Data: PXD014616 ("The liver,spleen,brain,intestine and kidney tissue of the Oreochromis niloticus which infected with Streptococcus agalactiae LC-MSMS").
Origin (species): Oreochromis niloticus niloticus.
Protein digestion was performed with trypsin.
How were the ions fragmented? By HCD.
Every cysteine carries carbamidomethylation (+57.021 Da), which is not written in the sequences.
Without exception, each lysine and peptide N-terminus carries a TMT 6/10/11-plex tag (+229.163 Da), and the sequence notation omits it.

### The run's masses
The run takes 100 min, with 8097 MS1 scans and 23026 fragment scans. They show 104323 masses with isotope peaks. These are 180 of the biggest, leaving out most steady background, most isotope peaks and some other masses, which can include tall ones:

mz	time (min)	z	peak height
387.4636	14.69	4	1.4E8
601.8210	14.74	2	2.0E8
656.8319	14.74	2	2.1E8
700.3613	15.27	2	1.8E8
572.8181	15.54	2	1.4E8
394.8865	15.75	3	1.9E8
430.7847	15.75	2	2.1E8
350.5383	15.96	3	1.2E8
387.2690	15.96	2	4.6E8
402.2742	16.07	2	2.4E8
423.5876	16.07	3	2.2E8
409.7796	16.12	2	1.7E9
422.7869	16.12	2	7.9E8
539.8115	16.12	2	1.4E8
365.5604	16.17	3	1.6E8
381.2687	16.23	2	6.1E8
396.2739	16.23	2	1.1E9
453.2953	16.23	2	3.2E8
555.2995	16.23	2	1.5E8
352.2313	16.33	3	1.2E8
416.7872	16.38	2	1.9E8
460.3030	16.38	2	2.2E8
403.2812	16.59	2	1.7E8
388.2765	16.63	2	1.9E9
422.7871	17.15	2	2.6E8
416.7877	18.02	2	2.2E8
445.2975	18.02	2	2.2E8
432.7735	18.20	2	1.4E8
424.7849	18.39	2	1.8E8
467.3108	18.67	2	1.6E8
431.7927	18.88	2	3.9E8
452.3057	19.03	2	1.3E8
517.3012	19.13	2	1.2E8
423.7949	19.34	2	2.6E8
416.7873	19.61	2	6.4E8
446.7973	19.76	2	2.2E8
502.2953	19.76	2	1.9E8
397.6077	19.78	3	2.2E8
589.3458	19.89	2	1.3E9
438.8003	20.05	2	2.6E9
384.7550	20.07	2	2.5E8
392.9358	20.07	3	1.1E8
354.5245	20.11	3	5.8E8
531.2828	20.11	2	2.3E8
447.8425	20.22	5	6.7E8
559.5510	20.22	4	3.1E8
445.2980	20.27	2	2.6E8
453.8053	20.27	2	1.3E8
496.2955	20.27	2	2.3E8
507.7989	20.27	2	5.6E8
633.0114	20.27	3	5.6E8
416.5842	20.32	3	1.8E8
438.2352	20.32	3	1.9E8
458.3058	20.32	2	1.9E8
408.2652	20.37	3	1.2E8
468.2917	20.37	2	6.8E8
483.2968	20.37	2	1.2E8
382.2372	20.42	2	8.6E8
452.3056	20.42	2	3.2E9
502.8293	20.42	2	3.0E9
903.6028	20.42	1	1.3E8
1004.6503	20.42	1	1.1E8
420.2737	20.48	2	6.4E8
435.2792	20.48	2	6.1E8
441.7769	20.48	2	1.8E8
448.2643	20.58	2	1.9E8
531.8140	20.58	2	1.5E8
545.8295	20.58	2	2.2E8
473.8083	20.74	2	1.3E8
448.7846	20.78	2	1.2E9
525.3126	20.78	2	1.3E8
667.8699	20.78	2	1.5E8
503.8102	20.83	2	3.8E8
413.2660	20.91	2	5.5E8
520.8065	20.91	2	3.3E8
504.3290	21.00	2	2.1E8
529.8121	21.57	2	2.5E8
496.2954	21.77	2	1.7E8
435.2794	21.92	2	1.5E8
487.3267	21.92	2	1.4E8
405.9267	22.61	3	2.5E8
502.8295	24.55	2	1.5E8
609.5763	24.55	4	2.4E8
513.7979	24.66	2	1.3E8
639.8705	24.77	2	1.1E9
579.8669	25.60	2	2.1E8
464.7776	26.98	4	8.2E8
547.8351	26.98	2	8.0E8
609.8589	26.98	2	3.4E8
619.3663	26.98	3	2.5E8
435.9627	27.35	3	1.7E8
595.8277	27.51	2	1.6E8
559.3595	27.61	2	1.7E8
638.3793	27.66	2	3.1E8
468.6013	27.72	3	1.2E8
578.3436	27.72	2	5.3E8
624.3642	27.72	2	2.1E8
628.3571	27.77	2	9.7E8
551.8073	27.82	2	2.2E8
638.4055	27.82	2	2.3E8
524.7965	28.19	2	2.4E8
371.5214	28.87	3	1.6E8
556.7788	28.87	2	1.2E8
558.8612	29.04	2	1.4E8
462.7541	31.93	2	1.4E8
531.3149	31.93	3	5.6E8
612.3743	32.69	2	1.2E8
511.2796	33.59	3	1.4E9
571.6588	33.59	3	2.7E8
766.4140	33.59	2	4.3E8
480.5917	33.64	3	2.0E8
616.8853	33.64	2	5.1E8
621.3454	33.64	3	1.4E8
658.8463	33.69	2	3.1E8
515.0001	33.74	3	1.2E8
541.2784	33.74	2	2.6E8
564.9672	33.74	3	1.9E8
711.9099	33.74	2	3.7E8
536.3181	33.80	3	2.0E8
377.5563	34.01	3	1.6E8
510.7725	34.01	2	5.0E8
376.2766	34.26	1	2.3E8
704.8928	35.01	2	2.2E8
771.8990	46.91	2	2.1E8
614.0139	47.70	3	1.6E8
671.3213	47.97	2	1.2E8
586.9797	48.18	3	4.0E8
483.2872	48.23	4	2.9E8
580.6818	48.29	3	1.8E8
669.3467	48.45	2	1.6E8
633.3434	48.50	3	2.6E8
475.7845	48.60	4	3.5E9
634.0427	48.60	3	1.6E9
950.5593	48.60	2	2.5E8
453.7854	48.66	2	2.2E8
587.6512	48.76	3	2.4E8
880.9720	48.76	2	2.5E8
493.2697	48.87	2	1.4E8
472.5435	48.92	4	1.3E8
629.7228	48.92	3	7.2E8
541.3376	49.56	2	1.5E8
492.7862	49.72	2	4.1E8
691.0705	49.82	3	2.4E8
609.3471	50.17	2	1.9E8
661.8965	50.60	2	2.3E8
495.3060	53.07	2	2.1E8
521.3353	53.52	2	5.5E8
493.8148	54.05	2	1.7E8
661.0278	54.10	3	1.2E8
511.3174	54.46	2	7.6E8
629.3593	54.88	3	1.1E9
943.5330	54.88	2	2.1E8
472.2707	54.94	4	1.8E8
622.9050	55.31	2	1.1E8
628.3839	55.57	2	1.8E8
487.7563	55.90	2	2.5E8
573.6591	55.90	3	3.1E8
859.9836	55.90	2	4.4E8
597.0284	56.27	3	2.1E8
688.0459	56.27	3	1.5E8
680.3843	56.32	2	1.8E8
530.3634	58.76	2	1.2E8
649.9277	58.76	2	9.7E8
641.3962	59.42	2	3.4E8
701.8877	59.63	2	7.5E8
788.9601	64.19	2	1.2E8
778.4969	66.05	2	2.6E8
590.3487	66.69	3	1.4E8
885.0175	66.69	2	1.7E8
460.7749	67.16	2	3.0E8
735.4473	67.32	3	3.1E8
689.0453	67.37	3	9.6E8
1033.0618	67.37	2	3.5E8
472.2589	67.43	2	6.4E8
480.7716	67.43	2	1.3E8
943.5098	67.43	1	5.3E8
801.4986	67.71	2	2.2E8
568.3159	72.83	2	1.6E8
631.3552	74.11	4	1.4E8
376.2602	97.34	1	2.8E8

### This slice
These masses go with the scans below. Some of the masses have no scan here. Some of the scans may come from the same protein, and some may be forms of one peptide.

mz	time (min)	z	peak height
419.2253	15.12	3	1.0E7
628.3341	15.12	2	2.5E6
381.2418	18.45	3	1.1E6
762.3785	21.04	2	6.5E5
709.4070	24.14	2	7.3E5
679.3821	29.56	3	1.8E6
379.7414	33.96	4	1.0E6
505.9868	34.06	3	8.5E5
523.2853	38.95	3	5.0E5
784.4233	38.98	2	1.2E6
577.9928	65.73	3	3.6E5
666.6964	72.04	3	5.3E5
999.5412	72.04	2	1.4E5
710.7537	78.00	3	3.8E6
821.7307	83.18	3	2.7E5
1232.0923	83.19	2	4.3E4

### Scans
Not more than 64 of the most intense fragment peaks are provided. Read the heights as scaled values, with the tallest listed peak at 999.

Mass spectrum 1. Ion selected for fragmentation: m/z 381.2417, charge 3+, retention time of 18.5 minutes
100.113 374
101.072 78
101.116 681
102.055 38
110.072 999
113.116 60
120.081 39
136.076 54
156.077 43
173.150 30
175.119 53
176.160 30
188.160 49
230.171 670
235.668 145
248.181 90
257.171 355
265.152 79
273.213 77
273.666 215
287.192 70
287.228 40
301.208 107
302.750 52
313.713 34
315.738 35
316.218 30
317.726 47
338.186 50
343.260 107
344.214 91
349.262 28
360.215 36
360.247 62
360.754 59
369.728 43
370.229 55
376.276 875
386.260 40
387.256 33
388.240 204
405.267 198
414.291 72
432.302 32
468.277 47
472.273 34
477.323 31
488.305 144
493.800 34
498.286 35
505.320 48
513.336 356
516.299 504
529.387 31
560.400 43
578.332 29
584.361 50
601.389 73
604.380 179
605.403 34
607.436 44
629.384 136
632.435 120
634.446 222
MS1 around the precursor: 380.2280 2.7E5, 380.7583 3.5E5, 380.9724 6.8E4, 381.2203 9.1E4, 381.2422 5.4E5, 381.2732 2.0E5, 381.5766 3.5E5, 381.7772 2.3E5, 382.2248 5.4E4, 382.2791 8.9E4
Ions assigned: 376.276 (y1) | 513.336 (y2) | 257.171 (y2^2+) | 313.713 (y3^2+) | 301.208 (b1) | 388.240 (b2) | 516.299 (b4) | 629.384 (b5) | 370.229 (b2-H2O) | 498.286 (b4-H2O) | 273.213 (a1) | 360.247 (a2) | 488.305 (a4) | 601.389 (a5) | 110.072 (imm. H) | 230.171 (whole tag)
Proposed peptide: ASAGIHK (prob. 70%)
From: Vitrin (VIT, I3JUV8), if the peptide is right

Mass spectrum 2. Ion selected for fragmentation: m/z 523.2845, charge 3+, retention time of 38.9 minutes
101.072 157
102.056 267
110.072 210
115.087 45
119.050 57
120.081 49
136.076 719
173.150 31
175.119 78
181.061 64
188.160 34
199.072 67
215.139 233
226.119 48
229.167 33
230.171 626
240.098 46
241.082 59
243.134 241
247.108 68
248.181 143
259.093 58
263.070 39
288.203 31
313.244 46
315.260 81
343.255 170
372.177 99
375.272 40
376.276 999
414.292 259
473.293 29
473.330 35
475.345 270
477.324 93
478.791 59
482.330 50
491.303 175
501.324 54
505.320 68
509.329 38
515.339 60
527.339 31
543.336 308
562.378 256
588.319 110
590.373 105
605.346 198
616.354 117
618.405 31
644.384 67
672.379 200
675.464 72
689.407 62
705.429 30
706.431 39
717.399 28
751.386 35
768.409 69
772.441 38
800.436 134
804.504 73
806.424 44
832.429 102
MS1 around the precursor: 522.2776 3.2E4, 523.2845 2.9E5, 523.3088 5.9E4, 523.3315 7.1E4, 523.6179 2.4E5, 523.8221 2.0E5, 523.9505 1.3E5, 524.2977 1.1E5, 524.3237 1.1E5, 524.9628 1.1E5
Ions assigned: 376.276 (y1) | 491.303 (y2) | 605.346 (y3) | 768.409 (y4) | 343.255 (b1) | 414.292 (b2) | 543.336 (b3) | 672.379 (b4) | 800.436 (b5) | 473.293 (y2-H2O) | 588.319 (y3-NH3) | 751.386 (y4-NH3) | 315.260 (a1) | 515.339 (a3) | 644.384 (a4) | 772.441 (a5) | 241.082 (internal-EE-H2O) | 259.093 (internal-EE) | 101.072 (imm. Q) | 102.056 (imm. E) | 136.076 (imm. Y) | 230.171 (whole tag)
Proposed peptide: IAEEQYNDK (prob. 99%)
From: Endoplasmin (HSP90B1, A0A669BCF4)

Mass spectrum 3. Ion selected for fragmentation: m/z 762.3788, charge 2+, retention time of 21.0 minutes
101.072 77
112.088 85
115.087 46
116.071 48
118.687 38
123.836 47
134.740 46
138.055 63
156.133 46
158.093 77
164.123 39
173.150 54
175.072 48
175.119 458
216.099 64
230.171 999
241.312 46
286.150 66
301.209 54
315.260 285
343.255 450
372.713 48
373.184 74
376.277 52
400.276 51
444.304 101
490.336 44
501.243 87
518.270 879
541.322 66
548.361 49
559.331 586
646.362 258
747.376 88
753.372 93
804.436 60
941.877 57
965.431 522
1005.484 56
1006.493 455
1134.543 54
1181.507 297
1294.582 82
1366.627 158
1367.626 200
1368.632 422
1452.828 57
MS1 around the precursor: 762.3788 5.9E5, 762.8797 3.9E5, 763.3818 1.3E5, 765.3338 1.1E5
Ions assigned: 175.119 (y1) | 518.270 (y4) | 965.431 (y9) | 1181.507 (y11) | 343.255 (b1) | 444.304 (b2) | 559.331 (b3) | 646.362 (b4) | 804.436 (b6) | 1006.493 (b8) | 1134.543 (b9) | 158.093 (y1-NH3) | 286.150 (y2-NH3) | 373.184 (y3-NH3) | 501.243 (y4-NH3) | 541.322 (b3-H2O) | 315.260 (a1) | 753.372 (precursor-H2O^2+) | 175.072 (internal-SS) | 216.099 (internal-QS) | 101.072 (imm. Q) | 112.088 (imm. R-NH3) | 230.171 (whole tag)
Proposed peptide: LTDSASSDQSQR (prob. 95%)
From: RNA helicase (DDX27, I3KTR8)

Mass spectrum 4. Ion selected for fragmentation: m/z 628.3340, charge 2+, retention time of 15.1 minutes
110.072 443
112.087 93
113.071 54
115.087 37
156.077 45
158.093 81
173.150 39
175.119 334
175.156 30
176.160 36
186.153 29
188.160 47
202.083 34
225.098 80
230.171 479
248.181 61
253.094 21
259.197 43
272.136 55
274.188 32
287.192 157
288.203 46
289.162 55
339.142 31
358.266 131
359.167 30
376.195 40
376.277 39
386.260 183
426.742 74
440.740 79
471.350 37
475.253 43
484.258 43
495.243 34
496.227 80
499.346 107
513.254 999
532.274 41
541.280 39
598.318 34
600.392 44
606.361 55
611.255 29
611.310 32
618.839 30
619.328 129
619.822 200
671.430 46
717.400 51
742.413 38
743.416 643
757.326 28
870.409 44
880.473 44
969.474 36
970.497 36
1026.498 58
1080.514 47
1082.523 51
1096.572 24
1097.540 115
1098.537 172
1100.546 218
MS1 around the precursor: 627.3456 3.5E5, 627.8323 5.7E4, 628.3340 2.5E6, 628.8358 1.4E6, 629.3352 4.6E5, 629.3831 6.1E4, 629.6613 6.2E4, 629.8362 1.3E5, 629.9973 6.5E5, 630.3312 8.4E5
Ions assigned: 175.119 (y1) | 289.162 (y2) | 376.195 (y3) | 513.254 (y4) | 757.326 (y6) | 870.409 (y7) | 969.474 (y8) | 287.192 (b1) | 386.260 (b2) | 499.346 (b3) | 743.416 (b5) | 880.473 (b6) | 440.740 (b6^2+) | 484.258 (b7^2+) | 541.280 (b8^2+) | 158.093 (y1-NH3) | 272.136 (y2-NH3) | 359.167 (y3-NH3) | 495.243 (y4-H2O) | 496.227 (y4-NH3) | 611.255 (y5-NH3) | 475.253 (b7-H2O^2+) | 532.274 (b8-H2O^2+) | 259.197 (a1) | 358.266 (a2) | 471.350 (a3) | 619.328 (precursor-H2O^2+) | 619.822 (precursor-NH3^2+) | 202.083 (internal-SN) | 225.098 (internal-HS) | 253.094 (internal-DH) | 339.142 (internal-HSN) | 110.072 (imm. H) | 112.087 (imm. R-NH3) | 230.171 (whole tag)
Proposed peptide: GVIEDHSNR (prob. 99%)
From: Endoplasmin (HSP90B1, A0A669BCF4)

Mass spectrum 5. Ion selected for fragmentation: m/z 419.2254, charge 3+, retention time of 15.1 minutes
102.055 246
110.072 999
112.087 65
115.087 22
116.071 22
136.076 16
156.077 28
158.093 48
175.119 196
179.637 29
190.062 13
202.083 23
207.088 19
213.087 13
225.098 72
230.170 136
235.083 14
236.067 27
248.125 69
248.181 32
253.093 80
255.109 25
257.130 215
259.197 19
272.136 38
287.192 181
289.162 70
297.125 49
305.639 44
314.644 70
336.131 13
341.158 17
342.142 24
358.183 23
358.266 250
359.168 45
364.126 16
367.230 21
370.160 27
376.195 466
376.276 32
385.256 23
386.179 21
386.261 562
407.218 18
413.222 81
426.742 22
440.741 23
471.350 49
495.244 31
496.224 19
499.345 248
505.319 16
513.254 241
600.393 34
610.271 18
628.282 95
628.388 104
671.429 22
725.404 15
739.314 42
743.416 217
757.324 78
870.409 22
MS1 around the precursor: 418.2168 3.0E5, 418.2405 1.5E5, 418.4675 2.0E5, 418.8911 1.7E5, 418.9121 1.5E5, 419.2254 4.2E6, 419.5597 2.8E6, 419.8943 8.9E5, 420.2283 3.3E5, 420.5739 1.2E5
Same neutral mass as scan 4, in a different charge state and at about the same time. Recurring here: scan 4's b5, b6^2+, y1, y2, y3, y4, y6 and y7.
Ions assigned: 175.119 (y1) | 289.162 (y2) | 376.195 (y3) | 513.254 (y4) | 257.130 (y4^2+) | 628.282 (y5) | 314.644 (y5^2+) | 757.324 (y6) | 870.409 (y7) | 287.192 (b1) | 386.261 (b2) | 499.345 (b3) | 628.388 (b4) | 743.416 (b5) | 440.741 (b6^2+) | 158.093 (y1-NH3) | 272.136 (y2-NH3) | 358.183 (y3-H2O) | 359.168 (y3-NH3) | 495.244 (y4-H2O) | 496.224 (y4-NH3) | 248.125 (y4-H2O^2+) | 610.271 (y5-H2O) | 305.639 (y5-H2O^2+) | 739.314 (y6-H2O) | 370.160 (y6-H2O^2+) | 725.404 (b5-H2O) | 259.197 (a1) | 358.266 (a2) | 471.350 (a3) | 600.393 (a4) | 413.222 (precursor-H2O^3+) | 202.083 (internal-SN) | 207.088 (internal-HS-H2O) | 225.098 (internal-HS) | 253.093 (internal-DH) | 102.055 (imm. E) | 110.072 (imm. H) | 112.087 (imm. R-NH3) | 230.170 (whole tag)
Proposed peptide: GVIEDHSNR (prob. 99%)
From: Endoplasmin (HSP90B1, A0A669BCF4)

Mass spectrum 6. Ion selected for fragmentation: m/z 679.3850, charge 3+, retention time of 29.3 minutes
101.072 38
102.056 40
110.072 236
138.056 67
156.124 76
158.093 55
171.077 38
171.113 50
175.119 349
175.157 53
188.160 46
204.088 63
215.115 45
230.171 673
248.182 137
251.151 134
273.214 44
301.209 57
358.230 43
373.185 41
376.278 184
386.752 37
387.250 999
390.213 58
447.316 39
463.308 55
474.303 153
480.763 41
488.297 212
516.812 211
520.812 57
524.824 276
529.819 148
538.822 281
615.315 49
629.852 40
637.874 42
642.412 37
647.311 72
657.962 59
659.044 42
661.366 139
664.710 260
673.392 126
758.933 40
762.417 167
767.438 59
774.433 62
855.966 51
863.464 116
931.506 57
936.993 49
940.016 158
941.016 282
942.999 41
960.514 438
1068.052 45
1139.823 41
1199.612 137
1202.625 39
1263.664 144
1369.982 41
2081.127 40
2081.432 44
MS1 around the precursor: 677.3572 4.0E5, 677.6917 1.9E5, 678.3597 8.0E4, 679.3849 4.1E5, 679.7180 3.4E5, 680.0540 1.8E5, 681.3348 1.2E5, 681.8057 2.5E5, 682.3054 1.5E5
Ions assigned: 175.119 (y1) | 390.213 (y4) | 661.366 (y7) | 762.417 (y8) | 863.464 (y9) | 960.514 (y10) | 480.763 (y10^2+) | 1263.664 (y13) | 387.250 (b3^2+) | 488.297 (b5^2+) | 538.822 (b6^2+) | 637.874 (b8^2+) | 767.438 (b11^2+) | 931.506 (b15^2+) | 158.093 (y1-NH3) | 215.115 (y2-NH3) | 373.185 (y4-NH3) | 529.819 (b6-H2O^2+) | 673.392 (precursor-H2O^3+) | 230.171 (whole tag)
Proposed peptide: KADTTTPTTSAISAGR (prob. 98%)
From: Bromodomain containing 3 (BRD3, A0A669EJH5)

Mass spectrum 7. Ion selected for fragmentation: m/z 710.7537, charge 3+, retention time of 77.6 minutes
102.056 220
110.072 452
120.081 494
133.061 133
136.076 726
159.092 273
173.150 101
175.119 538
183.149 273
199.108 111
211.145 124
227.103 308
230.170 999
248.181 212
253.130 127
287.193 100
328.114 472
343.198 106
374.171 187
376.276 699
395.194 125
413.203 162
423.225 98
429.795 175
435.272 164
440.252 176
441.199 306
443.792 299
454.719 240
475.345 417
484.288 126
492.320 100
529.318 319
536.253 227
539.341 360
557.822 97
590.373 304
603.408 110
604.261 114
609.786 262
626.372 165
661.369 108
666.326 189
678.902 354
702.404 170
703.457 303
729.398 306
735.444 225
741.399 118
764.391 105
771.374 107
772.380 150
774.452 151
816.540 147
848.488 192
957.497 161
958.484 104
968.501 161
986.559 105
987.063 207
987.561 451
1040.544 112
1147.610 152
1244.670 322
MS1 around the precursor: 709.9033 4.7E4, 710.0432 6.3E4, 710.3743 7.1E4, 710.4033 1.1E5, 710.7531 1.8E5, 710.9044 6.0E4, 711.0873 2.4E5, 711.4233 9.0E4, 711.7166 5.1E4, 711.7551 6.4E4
Ions assigned: 175.119 (y1) | 435.272 (y3) | 661.369 (y5) | 774.452 (y6) | 1147.610 (y9) | 1244.670 (y10) | 287.193 (b1) | 529.318 (b3) | 443.792 (b4^2+) | 492.320 (b5^2+) | 678.902 (b8^2+) | 735.444 (b9^2+) | 848.488 (b11^2+) | 374.171 (internal-PFE) | 102.056 (imm. E) | 120.081 (imm. F) | 230.170 (whole tag)
Proposed peptide: GIEKPPFELPEFIR (prob. 99%)
From: Splicing factor 3b, subunit 2 (SF3B2, I3K5N9)

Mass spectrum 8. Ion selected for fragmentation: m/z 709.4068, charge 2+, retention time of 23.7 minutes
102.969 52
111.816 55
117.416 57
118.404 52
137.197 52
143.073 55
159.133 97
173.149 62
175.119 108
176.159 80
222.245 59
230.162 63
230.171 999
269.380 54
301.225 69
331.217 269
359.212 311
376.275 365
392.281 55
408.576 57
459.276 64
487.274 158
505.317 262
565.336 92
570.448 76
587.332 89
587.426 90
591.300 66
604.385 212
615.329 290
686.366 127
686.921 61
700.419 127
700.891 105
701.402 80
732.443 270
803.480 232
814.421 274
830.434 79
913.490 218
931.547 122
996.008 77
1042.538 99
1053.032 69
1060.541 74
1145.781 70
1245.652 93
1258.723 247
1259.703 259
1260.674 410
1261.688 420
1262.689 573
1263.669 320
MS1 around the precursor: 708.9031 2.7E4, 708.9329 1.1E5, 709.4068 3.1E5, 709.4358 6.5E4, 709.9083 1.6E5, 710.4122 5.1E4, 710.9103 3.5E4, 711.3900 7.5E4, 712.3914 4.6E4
Ions assigned: 376.275 (y1) | 505.317 (y2) | 604.385 (y3) | 732.443 (y4) | 803.480 (y5) | 931.547 (y6) | 359.212 (b1) | 487.274 (b2) | 615.329 (b3) | 686.366 (b4) | 814.421 (b5) | 913.490 (b6) | 1042.538 (b7) | 331.217 (a1) | 459.276 (a2) | 587.332 (a3) | 700.891 (precursor-NH3^2+) | 230.171 (whole tag)
Proposed peptide: EQQAQVEK (prob. 99%)
From: Splicing factor 3b, subunit 2 (SF3B2, I3K5N9)

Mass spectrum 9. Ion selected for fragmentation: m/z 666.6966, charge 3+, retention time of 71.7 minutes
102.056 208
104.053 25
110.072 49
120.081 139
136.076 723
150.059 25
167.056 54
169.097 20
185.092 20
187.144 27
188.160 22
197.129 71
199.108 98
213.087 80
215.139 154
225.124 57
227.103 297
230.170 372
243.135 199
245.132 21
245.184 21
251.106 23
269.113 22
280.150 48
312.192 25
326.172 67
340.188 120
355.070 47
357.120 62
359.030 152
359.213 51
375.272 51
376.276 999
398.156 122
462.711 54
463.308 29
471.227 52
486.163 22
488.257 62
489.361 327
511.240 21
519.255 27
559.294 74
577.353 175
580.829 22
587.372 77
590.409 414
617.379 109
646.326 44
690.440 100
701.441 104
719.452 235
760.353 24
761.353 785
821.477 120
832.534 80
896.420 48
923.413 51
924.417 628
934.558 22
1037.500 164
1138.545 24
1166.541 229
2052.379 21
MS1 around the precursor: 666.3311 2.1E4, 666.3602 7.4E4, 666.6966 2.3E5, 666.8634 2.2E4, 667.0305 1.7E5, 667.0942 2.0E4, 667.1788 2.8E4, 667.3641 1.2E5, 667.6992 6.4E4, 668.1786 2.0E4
Ions assigned: 376.276 (y1) | 489.361 (y2) | 245.184 (y2^2+) | 590.409 (y3) | 719.452 (y4) | 832.534 (y5) | 359.213 (b1) | 488.257 (b2) | 559.294 (b3) | 646.326 (b4) | 761.353 (b5) | 924.417 (b6) | 1037.500 (b7) | 1166.541 (b8) | 701.441 (y4-H2O) | 896.420 (a6) | 1138.545 (a8) | 187.144 (internal-TI-CO) | 197.129 (internal-TI-H2O) | 215.139 (internal-TI) | 225.124 (internal-LE-H2O) | 243.135 (internal-LE) | 102.056 (imm. E) | 136.076 (imm. Y) | 230.170 (whole tag)
Proposed peptide: EEASDYLELETIK (prob. 99%)
From: Endoplasmin (HSP90B1, A0A669BCF4)

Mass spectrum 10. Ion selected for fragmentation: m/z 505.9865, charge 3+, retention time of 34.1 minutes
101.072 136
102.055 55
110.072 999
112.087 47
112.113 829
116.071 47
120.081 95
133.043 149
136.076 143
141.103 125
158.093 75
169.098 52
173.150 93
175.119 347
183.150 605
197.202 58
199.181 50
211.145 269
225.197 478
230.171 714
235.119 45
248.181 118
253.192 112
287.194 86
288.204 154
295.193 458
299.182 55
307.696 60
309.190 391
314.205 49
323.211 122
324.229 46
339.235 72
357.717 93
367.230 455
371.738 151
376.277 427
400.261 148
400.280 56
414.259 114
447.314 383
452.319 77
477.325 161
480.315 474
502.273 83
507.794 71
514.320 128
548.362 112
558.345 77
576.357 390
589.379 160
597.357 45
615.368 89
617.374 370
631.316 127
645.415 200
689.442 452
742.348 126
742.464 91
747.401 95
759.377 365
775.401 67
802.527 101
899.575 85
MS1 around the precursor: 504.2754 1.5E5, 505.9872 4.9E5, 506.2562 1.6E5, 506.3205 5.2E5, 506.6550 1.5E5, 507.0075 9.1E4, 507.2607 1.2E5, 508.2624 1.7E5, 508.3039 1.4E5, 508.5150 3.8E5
Ions assigned: 376.277 (y1) | 447.314 (y2) | 576.357 (y3) | 689.442 (y4) | 802.527 (y5) | 899.575 (y6) | 367.230 (b1) | 480.315 (b2) | 617.374 (b3) | 309.190 (b3^2+) | 357.717 (b4^2+) | 414.259 (b5^2+) | 558.345 (y3-H2O) | 339.235 (a1) | 452.319 (a2) | 589.379 (a3) | 324.229 (internal-PLL) | 102.055 (imm. E) | 110.072 (imm. H) | 230.171 (whole tag)
Proposed peptide: HLHPLLEAK (prob. 99%)
From: Selenoprotein P (SELENOP, I3KDC0)

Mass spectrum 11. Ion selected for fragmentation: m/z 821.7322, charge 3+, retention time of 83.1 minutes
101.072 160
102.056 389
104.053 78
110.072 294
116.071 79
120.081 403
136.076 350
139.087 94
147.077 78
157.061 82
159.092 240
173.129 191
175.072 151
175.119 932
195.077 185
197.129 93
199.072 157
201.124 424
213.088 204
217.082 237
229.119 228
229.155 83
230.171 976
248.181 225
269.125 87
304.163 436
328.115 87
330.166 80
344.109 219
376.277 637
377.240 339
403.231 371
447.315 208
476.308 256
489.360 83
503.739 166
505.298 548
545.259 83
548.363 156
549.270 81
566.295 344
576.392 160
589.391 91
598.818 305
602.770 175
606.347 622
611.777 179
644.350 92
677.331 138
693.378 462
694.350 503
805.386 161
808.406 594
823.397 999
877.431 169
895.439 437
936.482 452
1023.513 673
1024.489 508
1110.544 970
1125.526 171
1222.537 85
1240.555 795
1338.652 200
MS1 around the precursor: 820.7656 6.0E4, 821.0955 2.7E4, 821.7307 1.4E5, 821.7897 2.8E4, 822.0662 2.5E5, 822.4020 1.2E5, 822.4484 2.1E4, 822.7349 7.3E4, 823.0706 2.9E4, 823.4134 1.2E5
Ions assigned: 175.119 (y1) | 304.163 (y2) | 403.231 (y3) | 566.295 (y4) | 694.350 (y5) | 823.397 (y6) | 936.482 (y7) | 1023.513 (y8) | 1110.544 (y9) | 1338.652 (y11) | 377.240 (b1) | 505.298 (b2) | 606.347 (b3) | 693.378 (b4) | 808.406 (b5) | 895.439 (b6) | 1024.489 (b7) | 1125.526 (b8) | 1240.555 (b9) | 549.270 (y4-NH3) | 677.331 (y5-NH3) | 805.386 (y6-H2O) | 877.431 (b6-H2O) | 1222.537 (b9-H2O) | 147.077 (internal-SS-CO) | 157.061 (internal-SS-H2O) | 173.129 (internal-LS-CO) | 175.072 (internal-SS) | 199.072 (internal-SE-H2O) | 201.124 (internal-LS) | 217.082 (internal-SE) | 229.119 (internal-DL) | 330.166 (internal-TDL) | 101.072 (imm. Q) | 102.056 (imm. E) | 120.081 (imm. F) | 136.076 (imm. Y) | 230.171 (whole tag)
Proposed peptide: FQTSN[Deamidated]SETDLSSLEQYVER (prob. 99%)
From: Endoplasmin (HSP90B1, A0A669BCF4)

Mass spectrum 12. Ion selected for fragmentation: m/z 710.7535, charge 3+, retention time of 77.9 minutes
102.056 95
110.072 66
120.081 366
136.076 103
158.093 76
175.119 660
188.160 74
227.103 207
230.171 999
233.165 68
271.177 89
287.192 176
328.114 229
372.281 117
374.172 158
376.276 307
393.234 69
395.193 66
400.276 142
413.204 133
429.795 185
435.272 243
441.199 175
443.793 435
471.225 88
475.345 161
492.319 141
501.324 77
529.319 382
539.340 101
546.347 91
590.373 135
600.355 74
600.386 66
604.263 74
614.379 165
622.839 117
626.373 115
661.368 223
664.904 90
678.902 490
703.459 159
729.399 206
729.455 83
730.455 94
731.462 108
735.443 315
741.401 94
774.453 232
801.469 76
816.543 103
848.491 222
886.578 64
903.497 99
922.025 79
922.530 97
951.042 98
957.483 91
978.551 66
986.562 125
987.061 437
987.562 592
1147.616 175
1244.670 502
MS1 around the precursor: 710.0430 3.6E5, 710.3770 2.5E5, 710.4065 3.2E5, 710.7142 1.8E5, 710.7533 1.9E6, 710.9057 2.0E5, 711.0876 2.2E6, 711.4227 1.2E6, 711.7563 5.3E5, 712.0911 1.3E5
Same precursor as scan 7 and at about the same time. Recurring here: that scan's b9^2+, b11^2+, y1, y3, y5, y6, y9 and y10.
Ions assigned: 175.119 (y1) | 435.272 (y3) | 661.368 (y5) | 774.453 (y6) | 903.497 (y7) | 1147.616 (y9) | 1244.670 (y10) | 622.839 (y10^2+) | 801.469 (y11^2+) | 922.530 (y13^2+) | 287.192 (b1) | 400.276 (b2) | 529.319 (b3) | 886.578 (b4) | 443.793 (b4^2+) | 492.319 (b5^2+) | 614.379 (b7^2+) | 678.902 (b8^2+) | 735.443 (b9^2+) | 848.491 (b11^2+) | 922.025 (b12^2+) | 158.093 (y1-NH3) | 271.177 (y2-NH3) | 372.281 (a2) | 501.324 (a3) | 227.103 (internal-PE) | 374.172 (internal-PFE) | 471.225 (internal-PPFE) | 102.056 (imm. E) | 120.081 (imm. F) | 230.171 (whole tag)
Proposed peptide: GIEKPPFELPEFIR (prob. 99%)
From: Splicing factor 3b, subunit 2 (SF3B2, I3K5N9)

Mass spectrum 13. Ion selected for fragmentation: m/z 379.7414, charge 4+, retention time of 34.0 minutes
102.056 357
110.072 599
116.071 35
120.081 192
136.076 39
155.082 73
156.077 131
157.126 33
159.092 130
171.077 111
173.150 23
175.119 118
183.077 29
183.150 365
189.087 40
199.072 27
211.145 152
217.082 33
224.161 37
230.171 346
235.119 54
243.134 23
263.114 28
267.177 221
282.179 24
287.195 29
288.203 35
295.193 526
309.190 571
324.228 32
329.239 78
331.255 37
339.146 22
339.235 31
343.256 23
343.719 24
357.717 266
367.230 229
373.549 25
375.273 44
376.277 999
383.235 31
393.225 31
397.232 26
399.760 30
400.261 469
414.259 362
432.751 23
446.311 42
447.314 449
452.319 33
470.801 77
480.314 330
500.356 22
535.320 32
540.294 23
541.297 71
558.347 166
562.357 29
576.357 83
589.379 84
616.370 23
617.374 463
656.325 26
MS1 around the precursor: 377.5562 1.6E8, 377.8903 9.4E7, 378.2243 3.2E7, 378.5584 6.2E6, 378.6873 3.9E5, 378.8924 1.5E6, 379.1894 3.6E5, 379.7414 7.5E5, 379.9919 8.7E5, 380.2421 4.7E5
The same neutral mass as scan 10, in a different charge state and at about the same time. The peaks in common include that scan's b2, b3, b3^2+, b4^2+, b5^2+, y1, y2 and y3.
Ions assigned: 376.277 (y1) | 447.314 (y2) | 224.161 (y2^2+) | 576.357 (y3) | 367.230 (b1) | 480.314 (b2) | 617.374 (b3) | 309.190 (b3^2+) | 357.717 (b4^2+) | 414.259 (b5^2+) | 470.801 (b6^2+) | 535.320 (b7^2+) | 558.347 (y3-H2O) | 339.235 (a1) | 452.319 (a2) | 589.379 (a3) | 183.150 (internal-PL-CO) | 211.145 (internal-PL) | 235.119 (internal-HP) | 243.134 (internal-LE) | 324.228 (internal-PLL) | 102.056 (imm. E) | 110.072 (imm. H) | 230.171 (whole tag)
Proposed peptide: HLHPLLEAK (prob. 99%)
From: Selenoprotein P (SELENOP, I3KDC0)

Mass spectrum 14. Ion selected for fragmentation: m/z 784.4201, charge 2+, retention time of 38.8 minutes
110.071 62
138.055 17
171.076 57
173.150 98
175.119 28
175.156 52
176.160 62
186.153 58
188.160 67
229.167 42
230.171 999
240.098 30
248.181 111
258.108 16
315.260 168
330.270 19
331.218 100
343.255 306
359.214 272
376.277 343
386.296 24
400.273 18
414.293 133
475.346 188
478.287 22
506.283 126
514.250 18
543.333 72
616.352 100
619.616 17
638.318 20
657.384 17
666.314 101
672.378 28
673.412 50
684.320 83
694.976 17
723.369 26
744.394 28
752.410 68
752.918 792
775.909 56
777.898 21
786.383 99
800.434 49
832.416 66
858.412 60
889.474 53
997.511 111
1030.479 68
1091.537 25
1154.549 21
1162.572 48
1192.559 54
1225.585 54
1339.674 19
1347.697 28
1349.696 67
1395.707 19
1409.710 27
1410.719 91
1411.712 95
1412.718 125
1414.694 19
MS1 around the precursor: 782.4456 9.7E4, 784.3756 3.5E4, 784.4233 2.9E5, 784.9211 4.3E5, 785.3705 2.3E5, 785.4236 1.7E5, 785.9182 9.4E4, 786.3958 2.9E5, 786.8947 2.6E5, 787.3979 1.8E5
The same neutral mass as scan 2, in a different charge state and at about the same time. Recurring here: scan 2's b1, b2, b3, b4, b5 and y1.
Ions assigned: 376.277 (y1) | 1154.549 (y7) | 1225.585 (y8) | 343.255 (b1) | 414.293 (b2) | 543.333 (b3) | 672.378 (b4) | 800.434 (b5) | 1192.559 (b8) | 315.260 (a1) | 386.296 (a2) | 775.909 (precursor-NH3^2+) | 230.171 (whole tag)
Proposed peptide: IAEEQYNDK (prob. 98%)
From: Endoplasmin (HSP90B1, A0A669BCF4)

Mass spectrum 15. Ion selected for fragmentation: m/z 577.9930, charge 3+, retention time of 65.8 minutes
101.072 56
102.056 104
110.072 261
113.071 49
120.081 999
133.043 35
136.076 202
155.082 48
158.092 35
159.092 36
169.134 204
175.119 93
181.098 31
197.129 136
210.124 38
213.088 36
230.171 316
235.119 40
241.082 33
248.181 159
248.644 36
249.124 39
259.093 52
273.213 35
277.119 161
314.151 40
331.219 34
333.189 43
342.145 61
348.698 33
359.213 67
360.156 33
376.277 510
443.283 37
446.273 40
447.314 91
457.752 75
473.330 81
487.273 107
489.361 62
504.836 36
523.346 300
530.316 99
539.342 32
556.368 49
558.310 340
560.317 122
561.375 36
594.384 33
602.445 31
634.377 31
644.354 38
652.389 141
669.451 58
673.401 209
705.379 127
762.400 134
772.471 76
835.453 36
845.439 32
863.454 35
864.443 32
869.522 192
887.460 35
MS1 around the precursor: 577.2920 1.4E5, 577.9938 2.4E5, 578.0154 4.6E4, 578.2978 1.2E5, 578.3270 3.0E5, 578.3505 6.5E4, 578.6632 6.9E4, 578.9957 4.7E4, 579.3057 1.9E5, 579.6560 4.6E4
Ions assigned: 175.119 (y1) | 333.189 (y3) | 446.273 (y4) | 560.317 (y5) | 673.401 (y6) | 772.471 (y7) | 869.522 (y8) | 359.213 (b1) | 487.273 (b3) | 558.310 (b4) | 705.379 (b5) | 762.400 (b6) | 863.454 (b7) | 158.092 (y1-NH3) | 845.439 (b7-H2O) | 331.219 (a1) | 530.316 (a4) | 835.453 (a7) | 102.056 (imm. E) | 120.081 (imm. F) | 230.171 (whole tag)
Proposed peptide: EAGAFGTPVINLGTR (prob. 99%)
From: Bifunctional UDP-N-acetylglucosamine 2-epimerase/N-acetylmannosamine kinase (GNE, A0A669DUX7)

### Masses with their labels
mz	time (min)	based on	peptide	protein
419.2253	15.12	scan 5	GVIEDHSNR	HSP90B1
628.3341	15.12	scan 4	GVIEDHSNR	HSP90B1
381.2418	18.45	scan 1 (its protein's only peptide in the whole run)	ASAGIHK (uncertain)	VIT, if the peptide is right (rests on one peptide)
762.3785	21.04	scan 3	LTDSASSDQSQR	DDX27
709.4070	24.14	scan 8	EQQAQVEK	SF3B2
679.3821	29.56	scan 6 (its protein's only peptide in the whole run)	KADTTTPTTSAISAGR	BRD3 (rests on one peptide)
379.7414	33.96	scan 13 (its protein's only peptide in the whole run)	HLHPLLEAK	SELENOP (rests on one peptide)
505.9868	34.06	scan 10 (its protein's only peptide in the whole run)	HLHPLLEAK	SELENOP (rests on one peptide)
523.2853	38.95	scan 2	IAEEQYNDK	HSP90B1
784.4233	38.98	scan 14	IAEEQYNDK	HSP90B1
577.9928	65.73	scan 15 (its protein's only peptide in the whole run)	EAGAFGTPVINLGTR	GNE (rests on one peptide)
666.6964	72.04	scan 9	EEASDYLELETIK	HSP90B1
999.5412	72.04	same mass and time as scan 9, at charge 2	EEASDYLELETIK	HSP90B1
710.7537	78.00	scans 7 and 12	GIEKPPFELPEFIR	SF3B2
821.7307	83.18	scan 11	FQTSN[Deamidated]SETDLSSLEQYVER	HSP90B1
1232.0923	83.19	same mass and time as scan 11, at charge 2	FQTSN[Deamidated]SETDLSSLEQYVER	HSP90B1

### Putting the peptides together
- Scans 2, 4, 5, 9, 11 and 14: 4 peptides of Endoplasmin (HSP90B1, A0A669BCF4). These scans cover residues 253-265, 479-487, 499-507 and 516-534 of its 797 residues.
- Scans 7, 8 and 12: 2 peptides of Splicing factor 3b, subunit 2 (SF3B2, I3K5N9). These scans cover residues 490-503 and 826-833 of its 871 residues.